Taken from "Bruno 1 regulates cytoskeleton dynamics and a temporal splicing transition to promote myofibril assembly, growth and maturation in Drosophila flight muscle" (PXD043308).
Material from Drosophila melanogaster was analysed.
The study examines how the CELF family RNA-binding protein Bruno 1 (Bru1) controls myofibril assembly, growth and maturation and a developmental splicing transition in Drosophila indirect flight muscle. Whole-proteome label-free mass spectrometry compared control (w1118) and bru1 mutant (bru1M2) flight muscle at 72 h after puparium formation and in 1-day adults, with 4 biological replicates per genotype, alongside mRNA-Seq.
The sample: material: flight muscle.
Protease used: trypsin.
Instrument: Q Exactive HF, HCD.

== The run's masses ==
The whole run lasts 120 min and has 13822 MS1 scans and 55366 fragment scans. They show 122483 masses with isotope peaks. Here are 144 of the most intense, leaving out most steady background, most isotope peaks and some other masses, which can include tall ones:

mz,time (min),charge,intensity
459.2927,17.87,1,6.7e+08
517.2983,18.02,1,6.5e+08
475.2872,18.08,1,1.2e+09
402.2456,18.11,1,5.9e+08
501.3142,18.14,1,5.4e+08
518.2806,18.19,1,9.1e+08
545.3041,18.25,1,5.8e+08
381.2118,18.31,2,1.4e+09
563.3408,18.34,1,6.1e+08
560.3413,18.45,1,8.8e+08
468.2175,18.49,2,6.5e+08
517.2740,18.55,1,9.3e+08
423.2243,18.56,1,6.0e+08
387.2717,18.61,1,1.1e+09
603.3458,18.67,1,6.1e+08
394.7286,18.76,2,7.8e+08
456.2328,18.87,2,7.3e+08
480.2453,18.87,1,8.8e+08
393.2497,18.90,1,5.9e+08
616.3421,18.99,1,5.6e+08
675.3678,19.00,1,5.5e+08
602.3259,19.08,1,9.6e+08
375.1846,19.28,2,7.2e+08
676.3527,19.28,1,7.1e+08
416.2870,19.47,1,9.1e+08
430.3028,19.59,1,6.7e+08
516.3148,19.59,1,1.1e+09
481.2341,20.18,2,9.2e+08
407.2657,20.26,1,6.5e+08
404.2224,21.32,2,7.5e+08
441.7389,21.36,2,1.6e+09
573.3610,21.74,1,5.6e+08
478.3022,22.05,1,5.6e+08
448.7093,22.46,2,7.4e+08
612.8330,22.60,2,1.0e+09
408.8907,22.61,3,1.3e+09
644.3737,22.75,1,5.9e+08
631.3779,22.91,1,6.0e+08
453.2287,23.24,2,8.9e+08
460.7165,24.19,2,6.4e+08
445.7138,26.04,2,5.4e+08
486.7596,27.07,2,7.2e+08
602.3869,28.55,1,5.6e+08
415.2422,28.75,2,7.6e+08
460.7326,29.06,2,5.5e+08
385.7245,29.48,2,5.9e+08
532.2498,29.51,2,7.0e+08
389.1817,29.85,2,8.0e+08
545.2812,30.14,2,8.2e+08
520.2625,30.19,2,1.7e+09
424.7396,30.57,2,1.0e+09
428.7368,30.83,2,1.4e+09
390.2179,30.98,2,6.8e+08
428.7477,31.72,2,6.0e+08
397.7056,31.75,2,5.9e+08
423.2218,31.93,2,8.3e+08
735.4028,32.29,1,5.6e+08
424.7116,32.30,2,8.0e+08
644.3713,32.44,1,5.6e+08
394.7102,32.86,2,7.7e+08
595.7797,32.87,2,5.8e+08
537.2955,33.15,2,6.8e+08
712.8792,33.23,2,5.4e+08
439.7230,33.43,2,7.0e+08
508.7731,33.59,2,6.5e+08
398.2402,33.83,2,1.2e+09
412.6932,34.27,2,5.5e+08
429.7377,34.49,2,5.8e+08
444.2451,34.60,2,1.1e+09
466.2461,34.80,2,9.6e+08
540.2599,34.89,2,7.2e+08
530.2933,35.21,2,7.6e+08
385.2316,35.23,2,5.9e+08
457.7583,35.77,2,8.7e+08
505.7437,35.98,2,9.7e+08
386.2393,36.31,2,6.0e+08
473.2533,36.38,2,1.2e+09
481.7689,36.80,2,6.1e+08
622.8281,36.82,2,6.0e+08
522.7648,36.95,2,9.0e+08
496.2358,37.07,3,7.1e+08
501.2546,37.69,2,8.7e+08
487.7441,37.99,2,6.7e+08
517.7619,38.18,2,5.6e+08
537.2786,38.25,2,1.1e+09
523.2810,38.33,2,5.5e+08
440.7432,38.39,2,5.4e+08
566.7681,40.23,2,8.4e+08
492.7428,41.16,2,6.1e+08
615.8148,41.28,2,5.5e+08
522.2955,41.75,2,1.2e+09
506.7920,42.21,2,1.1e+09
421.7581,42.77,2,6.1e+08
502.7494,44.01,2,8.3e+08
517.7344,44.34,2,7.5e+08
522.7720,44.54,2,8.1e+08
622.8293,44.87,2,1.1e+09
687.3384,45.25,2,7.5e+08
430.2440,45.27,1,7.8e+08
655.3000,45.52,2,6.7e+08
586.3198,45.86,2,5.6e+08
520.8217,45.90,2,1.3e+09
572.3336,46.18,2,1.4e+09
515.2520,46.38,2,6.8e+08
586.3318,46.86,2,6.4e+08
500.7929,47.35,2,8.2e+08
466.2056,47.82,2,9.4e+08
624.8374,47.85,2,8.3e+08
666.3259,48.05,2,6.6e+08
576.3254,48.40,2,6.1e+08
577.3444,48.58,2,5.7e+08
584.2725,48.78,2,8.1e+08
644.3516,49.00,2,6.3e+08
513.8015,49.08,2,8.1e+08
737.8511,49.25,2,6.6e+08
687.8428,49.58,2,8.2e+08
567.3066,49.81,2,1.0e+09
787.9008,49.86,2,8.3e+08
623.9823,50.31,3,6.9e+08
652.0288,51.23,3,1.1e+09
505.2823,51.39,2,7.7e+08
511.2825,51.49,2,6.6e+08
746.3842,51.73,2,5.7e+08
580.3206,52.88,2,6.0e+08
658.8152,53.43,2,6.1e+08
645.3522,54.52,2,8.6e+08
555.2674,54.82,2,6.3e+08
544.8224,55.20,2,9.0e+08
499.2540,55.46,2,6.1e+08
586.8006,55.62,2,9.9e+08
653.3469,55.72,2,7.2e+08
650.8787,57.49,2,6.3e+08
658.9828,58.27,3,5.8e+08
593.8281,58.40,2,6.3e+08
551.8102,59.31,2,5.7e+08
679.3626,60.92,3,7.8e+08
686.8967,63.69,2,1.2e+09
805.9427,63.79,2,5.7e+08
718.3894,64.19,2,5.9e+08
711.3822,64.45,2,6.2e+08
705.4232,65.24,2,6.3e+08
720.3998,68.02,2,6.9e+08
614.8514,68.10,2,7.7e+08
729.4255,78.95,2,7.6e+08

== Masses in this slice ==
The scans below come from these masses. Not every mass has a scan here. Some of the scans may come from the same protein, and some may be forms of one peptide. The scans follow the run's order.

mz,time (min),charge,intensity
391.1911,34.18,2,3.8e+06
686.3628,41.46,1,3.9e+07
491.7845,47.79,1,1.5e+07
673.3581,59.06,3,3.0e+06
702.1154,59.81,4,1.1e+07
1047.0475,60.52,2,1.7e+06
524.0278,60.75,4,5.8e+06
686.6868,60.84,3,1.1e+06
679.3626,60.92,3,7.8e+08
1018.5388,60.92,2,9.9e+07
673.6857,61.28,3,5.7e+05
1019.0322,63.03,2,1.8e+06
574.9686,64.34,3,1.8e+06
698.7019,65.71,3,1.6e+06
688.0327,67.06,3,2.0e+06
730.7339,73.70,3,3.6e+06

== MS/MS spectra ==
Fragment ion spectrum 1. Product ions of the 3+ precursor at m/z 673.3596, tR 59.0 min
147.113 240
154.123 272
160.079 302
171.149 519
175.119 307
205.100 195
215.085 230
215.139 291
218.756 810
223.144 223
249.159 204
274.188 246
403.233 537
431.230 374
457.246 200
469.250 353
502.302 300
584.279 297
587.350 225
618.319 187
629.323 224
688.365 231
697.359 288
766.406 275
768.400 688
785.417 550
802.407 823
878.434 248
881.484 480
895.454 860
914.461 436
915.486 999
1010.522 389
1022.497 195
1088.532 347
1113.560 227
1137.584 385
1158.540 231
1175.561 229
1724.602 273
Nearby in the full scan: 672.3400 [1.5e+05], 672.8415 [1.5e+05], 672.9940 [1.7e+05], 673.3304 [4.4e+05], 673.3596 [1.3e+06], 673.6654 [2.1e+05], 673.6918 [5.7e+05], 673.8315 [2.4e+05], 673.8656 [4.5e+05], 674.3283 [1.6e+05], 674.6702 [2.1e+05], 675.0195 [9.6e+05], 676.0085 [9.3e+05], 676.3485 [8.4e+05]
Peptide call: KLEAD[Dehydrated]INELEIALDHANK (30%); else KLE[Dehydrated]ADINELEIALDHANK (10%)
The site of the modification is ambiguous.
Peak assignments under the best match:
- 147.113: y1+
- 469.250: y4+
- 584.279: y5+
- 697.359: y6+
- 768.400: y7+
- 881.484: y8+
- 1010.522: y9+
- 766.406: b7+
- 895.454: b8+
- 1137.584: b10+
- 618.319: y11-NH3++
- 878.434: b8-NH3+

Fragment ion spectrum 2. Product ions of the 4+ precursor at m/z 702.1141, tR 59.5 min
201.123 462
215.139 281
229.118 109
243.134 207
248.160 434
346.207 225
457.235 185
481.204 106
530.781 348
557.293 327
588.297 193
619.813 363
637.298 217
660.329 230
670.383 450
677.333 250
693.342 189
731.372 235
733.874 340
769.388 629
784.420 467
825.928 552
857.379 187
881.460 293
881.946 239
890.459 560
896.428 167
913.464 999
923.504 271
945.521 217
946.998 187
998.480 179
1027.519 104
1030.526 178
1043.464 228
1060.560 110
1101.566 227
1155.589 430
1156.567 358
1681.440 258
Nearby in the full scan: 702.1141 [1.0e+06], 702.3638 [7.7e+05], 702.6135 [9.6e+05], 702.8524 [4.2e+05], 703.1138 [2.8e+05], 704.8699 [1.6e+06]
Peptide call: KLEADINELEIALDHANK[Carbamidomethyl]ANAEAQK (70%)
Peak assignments:
- 346.207: y3+
- 660.329: y6+
- 731.372: y7+
- 1030.526: y9+
- 1101.566: y10+
- 619.813: y11++
- 677.333: y12++
- 733.874: y13++
- 769.388: y14++
- 825.928: y15++
- 890.459: y16++
- 946.998: y17++
- 557.293: b5+
- 670.383: b6+
- 784.420: b7+
- 913.464: b8+
- 457.235: b8++
- 1155.589: b10+
- 881.460: y16-H2O++
- 881.946: y16-NH3++
- 896.428: b8-NH3+
- 201.123: internal-DI-CO
- 215.139: internal-LE-CO
- 229.118: internal-DI
- 243.134: internal-LE

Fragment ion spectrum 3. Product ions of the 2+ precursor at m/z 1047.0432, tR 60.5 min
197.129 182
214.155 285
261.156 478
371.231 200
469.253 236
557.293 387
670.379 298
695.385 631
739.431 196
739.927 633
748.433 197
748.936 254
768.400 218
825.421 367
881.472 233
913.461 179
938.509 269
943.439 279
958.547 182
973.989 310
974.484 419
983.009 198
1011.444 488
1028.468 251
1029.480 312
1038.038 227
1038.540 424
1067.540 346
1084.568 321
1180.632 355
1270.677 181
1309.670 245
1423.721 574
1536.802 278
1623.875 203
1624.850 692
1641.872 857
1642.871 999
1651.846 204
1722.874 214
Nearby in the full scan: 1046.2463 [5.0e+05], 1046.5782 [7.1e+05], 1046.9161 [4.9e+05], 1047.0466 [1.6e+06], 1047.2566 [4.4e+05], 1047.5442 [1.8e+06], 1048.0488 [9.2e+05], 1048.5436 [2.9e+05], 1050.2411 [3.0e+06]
Peptide call: KLEADINELEIALD[Carbamidomethyl]HANK (55%); else KLEADINELE[Carbamidomethyl]IALDHANK (15%)
The site of the modification is ambiguous.
Peak assignments under the best match:
- 261.156: y2+
- 469.253: y4+
- 825.421: y7+
- 938.509: y8+
- 1067.540: y9+
- 1180.632: y10+
- 1309.670: y11+
- 1423.721: y12+
- 1536.802: y13+
- 1651.846: y14+
- 1722.874: y15+
- 983.009: y17++
- 371.231: b3+
- 557.293: b5+
- 670.379: b6+
- 913.461: b8+
- 1624.850: b14+
- 973.989: b17++
- 974.484: y17-NH3++
- 1038.038: parent-H2O++
- 1038.540: parent-NH3++

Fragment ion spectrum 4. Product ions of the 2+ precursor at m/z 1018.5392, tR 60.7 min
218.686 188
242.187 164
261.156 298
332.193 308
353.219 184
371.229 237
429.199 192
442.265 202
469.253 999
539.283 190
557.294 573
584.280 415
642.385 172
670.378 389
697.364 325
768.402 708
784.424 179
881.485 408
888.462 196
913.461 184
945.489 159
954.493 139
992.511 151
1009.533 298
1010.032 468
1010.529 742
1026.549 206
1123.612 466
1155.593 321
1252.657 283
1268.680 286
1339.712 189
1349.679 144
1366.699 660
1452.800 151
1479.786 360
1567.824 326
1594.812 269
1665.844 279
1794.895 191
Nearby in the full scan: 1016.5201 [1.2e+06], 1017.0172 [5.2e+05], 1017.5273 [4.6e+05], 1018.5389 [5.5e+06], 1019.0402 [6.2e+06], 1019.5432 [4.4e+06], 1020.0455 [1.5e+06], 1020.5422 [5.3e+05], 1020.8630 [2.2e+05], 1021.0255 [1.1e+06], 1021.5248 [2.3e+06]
Peptide call: KLEADINELEIALDHANK (99%)
Peak assignments:
- 261.156: y2+
- 332.193: y3+
- 469.253: y4+
- 584.280: y5+
- 697.364: y6+
- 768.402: y7+
- 881.485: y8+
- 1010.529: y9+
- 1123.612: y10+
- 1252.657: y11+
- 1366.699: y12+
- 1479.786: y13+
- 1594.812: y14+
- 1665.844: y15+
- 1794.895: y16+
- 954.493: y17++
- 242.187: b2+
- 371.229: b3+
- 442.265: b4+
- 557.294: b5+
- 670.378: b6+
- 784.424: b7+
- 913.461: b8+
- 1026.549: b9+
- 1155.593: b10+
- 1268.680: b11+
- 1339.712: b12+
- 1452.800: b13+
- 1567.824: b14+
- 888.462: b16++
- 945.489: b17++
- 992.511: y9-H2O+
- 1349.679: y12-NH3+
- 353.219: b3-H2O+
- 539.283: b5-H2O+
- 642.385: a6+
- 1009.533: parent-H2O++
- 1010.032: parent-NH3++
- 429.199: internal-LEAD

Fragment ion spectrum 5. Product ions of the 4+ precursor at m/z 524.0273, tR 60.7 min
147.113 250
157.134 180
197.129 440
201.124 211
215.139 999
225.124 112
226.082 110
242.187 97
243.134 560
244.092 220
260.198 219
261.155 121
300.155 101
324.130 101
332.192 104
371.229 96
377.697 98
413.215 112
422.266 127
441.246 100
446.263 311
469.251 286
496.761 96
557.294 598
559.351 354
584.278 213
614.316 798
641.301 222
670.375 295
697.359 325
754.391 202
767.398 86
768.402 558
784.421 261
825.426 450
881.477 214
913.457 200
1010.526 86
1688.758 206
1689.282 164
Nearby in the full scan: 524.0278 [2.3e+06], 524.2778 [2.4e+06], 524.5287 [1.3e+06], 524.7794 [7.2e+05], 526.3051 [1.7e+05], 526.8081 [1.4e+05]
Peptide call: no peptide assigned

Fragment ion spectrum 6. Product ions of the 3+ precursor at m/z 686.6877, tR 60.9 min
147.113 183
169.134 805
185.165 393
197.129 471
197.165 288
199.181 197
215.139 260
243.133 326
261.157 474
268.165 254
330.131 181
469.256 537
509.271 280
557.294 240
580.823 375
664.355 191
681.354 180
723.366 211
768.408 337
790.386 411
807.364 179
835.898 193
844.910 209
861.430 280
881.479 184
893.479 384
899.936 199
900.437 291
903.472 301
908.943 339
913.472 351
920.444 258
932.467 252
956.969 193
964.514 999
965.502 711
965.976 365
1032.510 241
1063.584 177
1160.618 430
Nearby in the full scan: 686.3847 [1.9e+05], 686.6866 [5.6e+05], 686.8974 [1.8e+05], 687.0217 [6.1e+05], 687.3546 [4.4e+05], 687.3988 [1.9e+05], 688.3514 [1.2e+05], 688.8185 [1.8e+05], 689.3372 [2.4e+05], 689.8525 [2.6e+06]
Against scan 4, this peptide measures about 21.98 Da heavier. The peaks in common include that scan's b5+, b8+, y2+ and y4+. Shifted by that mass, divided by the ion's charge: scan 4's y7+ to 790.386, y8+ to 903.472, y9+ to 1032.510, y17++ to 965.502.
Peptide call: KLEADINELEIALDHANK with a sodium ion in place of a proton (+21.982 Da) (unlocalised) (90%)
Peak assignments:
- 147.113: y1+
- 261.157: y2+
- 469.256: y4+
- 790.386: y7+
- 903.472: y8+
- 1032.510: y9+
- 908.943: y16++
- 965.502: y17++
- 557.294: b5+
- 913.472: b8+
- 835.898: y15-NH3++
- 899.936: y16-H2O++
- 900.437: y16-NH3++
- 956.969: y17-NH3++

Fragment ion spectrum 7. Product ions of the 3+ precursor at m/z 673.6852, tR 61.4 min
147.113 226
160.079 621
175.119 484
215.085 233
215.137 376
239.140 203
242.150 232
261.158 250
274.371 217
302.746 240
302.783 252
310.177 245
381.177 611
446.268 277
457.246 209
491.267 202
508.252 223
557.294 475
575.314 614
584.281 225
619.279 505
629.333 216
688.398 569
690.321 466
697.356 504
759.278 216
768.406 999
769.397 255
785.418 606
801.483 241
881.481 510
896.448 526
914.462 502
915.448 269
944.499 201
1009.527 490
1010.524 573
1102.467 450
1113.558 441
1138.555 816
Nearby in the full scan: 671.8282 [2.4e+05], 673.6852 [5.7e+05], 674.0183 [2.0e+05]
Relative to scan 4, the neutral mass is about 17.03 Da lighter. Shared peaks include scan 4's b5+, y2+, y5+, y6+, y7+, y8+ and y9+. Moved by the same mass: that scan's b8+ to 896.448, b9+ to 1009.527, b10+ to 1138.555.
Peptide call: KLEADIN[Ammonia-loss]ELEIALDHANK (70%)
Peak assignments:
- 147.113: y1+
- 261.158: y2+
- 584.281: y5+
- 697.356: y6+
- 768.406: y7+
- 881.481: y8+
- 1010.524: y9+
- 557.294: b5+
- 896.448: b8+
- 1009.527: b9+
- 1138.555: b10+

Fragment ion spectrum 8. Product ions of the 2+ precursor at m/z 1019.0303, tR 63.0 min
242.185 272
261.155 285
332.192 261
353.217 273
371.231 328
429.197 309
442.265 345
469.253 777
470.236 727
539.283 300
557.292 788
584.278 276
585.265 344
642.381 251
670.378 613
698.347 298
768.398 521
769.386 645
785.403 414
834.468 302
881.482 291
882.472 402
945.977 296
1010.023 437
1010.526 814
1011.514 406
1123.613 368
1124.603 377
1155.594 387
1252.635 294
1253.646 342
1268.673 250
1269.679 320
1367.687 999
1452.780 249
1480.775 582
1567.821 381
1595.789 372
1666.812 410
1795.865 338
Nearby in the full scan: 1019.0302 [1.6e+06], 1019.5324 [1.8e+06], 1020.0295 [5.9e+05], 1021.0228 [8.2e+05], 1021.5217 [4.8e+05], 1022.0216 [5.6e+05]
Peptide call: no confident match

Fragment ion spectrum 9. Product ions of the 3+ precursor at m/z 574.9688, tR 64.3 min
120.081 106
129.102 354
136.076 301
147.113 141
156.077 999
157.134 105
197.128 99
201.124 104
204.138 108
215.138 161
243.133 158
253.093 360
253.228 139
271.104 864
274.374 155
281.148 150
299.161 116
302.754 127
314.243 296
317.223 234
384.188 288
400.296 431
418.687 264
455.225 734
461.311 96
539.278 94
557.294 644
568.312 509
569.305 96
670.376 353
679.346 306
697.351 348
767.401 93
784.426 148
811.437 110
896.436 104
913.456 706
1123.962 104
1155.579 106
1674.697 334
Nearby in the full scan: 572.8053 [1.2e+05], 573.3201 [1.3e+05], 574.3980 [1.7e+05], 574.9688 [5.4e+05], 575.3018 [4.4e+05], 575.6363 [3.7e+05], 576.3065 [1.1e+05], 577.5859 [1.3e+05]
Relative to scan 4, this peptide measures about 313.18 Da lighter. The peaks in common include scan 4's b5+, b6+, b7+, b8+ and b10+. Moved by the same mass: that scan's y4+ to 156.077 (y1+ here), y5+ to 271.104 (y2+ here), y6+ to 384.188 (y3+ here), y7+ to 455.225 (y4+ here), y8+ to 568.312 (y5+ here).
Peptide call: KLEADINELEIALDH (99%)
Peak assignments:
- 156.077: y1+
- 271.104: y2+
- 384.188: y3+
- 455.225: y4+
- 568.312: y5+
- 697.351: y6+
- 557.294: b5+
- 670.376: b6+
- 784.426: b7+
- 913.456: b8+
- 1155.579: b10+
- 253.093: y2-H2O+
- 679.346: y6-H2O+
- 539.278: b5-H2O+
- 767.401: b7-NH3+
- 896.436: b8-NH3+
- 215.138: internal-LE-CO
- 243.133: internal-LE

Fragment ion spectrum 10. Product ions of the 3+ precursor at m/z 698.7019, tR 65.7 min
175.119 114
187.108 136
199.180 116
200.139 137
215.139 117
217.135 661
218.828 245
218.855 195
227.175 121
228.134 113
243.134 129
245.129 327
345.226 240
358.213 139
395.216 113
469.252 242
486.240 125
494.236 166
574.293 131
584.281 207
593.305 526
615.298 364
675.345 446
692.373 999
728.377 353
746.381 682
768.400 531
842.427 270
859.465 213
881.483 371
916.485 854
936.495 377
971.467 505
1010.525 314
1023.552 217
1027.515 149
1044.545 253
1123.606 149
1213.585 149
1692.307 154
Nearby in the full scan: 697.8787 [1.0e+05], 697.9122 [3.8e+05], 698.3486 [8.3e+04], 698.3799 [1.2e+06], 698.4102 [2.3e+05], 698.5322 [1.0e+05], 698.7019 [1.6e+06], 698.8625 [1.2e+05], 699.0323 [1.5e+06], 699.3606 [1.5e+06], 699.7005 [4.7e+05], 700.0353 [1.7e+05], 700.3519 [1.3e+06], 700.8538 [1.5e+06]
Peptide call: K[Carboxymethyl]LEADINELEIALDHANK (40%)
Peak assignments:
- 469.252: y4+
- 584.281: y5+
- 768.400: y7+
- 881.483: y8+
- 1010.525: y9+
- 1123.606: y10+
- 615.298: b5+
- 728.377: b6+
- 842.427: b7+
- 971.467: b8+
- 486.240: b8++
- 1213.585: b10+
- 675.345: y12-NH3++

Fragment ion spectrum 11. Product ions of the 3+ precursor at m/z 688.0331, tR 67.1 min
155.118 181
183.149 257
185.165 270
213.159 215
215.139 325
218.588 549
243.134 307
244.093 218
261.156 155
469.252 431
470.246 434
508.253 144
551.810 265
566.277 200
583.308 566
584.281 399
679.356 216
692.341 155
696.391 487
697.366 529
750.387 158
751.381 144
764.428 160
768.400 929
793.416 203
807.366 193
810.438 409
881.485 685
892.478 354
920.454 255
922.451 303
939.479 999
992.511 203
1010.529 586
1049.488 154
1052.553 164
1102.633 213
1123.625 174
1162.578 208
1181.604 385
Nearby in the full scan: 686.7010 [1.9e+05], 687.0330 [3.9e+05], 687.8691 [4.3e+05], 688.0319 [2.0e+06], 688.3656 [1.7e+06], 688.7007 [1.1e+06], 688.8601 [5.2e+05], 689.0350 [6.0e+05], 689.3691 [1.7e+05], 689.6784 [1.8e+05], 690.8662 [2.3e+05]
Compared with scan 4, the neutral mass is about 26.01 Da heavier. The peaks in common include that scan's y2+, y4+, y5+, y6+, y7+, y8+ and y9+. Shifted by that mass: that scan's b5+ to 583.308, b6+ to 696.391, b7+ to 810.438, b8+ to 939.479, b9+ to 1052.553.
Peptide call: [Delta:H(2)C(2)]-KLEADINELEIALDHANK (90%)
Peak assignments:
- 261.156: y2+
- 469.252: y4+
- 584.281: y5+
- 697.366: y6+
- 768.400: y7+
- 881.485: y8+
- 1010.529: y9+
- 155.118: b1+
- 583.308: b5+
- 696.391: b6+
- 810.438: b7+
- 939.479: b8+
- 470.246: b8++
- 1052.553: b9+
- 1181.604: b10+
- 750.387: y7-H2O+
- 751.381: y7-NH3+
- 992.511: y9-H2O+
- 566.277: b5-NH3+
- 793.416: b7-NH3+
- 922.451: b8-NH3+
- 215.139: internal-LE-CO
- 243.134: internal-LE
- 244.093: internal-NE

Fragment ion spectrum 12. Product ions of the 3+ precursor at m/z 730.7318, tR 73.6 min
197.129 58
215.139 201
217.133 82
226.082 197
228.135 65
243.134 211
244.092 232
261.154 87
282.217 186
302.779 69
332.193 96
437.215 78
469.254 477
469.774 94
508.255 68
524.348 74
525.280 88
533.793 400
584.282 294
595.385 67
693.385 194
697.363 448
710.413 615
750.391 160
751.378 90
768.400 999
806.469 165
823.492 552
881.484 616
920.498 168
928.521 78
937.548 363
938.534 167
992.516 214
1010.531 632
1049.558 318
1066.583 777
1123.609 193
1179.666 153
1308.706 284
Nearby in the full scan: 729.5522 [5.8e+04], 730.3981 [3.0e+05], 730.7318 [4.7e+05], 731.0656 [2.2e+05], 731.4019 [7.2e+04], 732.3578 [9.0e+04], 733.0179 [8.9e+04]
Compared with scan 11, the neutral mass is about 128.10 Da heavier. Shared peaks include scan 11's y2+, y4+, y5+, y6+, y7+, y8+ and y9+. Shifted by that mass: that scan's b7+ to 938.534 (b8+ here).
Peptide call: [Delta:H(2)C(2)]-KKLEADINELEIALDHANK (80%)
Peak assignments:
- 261.154: y2+
- 332.193: y3+
- 469.254: y4+
- 584.282: y5+
- 697.363: y6+
- 768.400: y7+
- 881.484: y8+
- 1010.531: y9+
- 1123.609: y10+
- 938.534: b8+
- 469.774: b8++
- 750.391: y7-H2O+
- 751.378: y7-NH3+
- 992.516: y9-H2O+
- 693.385: b6-H2O+
- 806.469: b7-H2O+
- 1049.558: b9-H2O+
- 525.280: b9-H2O++
- 215.139: internal-LE-CO
- 226.082: internal-NE-H2O
- 228.135: internal-IN
- 243.134: internal-LE
- 244.092: internal-NE
- 437.215: internal-ALDH

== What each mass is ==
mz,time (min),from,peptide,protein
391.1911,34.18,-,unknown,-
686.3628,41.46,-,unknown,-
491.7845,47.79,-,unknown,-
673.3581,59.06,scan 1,KLEAD[Dehydrated]INELEIALDHANK (only a guess),"Mhc, if the peptide is right"
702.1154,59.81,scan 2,KLEADINELEIALDHANK[Carbamidomethyl]ANAEAQK (uncertain),"Mhc, if the peptide is right"
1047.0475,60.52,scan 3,KLEADINELEIALD[Carbamidomethyl]HANK (uncertain),"Mhc, if the peptide is right"
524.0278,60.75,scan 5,unknown,-
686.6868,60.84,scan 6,"KLEADINELEIALDHANK and a sodium ion in place of a proton (+21.982 Da), position not fixed by the fragments",Mhc
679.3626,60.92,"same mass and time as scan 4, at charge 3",KLEADINELEIALDHANK,Mhc
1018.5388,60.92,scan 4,KLEADINELEIALDHANK,Mhc
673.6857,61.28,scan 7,KLEADIN[Ammonia-loss]ELEIALDHANK (uncertain),"Mhc, if the peptide is right"
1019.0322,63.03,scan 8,unknown,-
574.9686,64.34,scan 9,KLEADINELEIALDH,Mhc
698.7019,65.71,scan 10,K[Carboxymethyl]LEADINELEIALDHANK (only a guess),"Mhc, if the peptide is right"
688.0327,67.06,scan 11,[Delta:H(2)C(2)]-KLEADINELEIALDHANK,Mhc
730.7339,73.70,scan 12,[Delta:H(2)C(2)]-KKLEADINELEIALDHANK (uncertain),"Mhc, if the peptide is right"

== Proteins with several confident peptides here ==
- Scans 4, 6, 9 and 11: 2 peptides of Myosin heavy chain, muscle (Mhc, P05661). These scans cover residues 1616-1633 of its 1962 residues. Scans 1, 2, 3, 7, 10 and 12 may belong here too.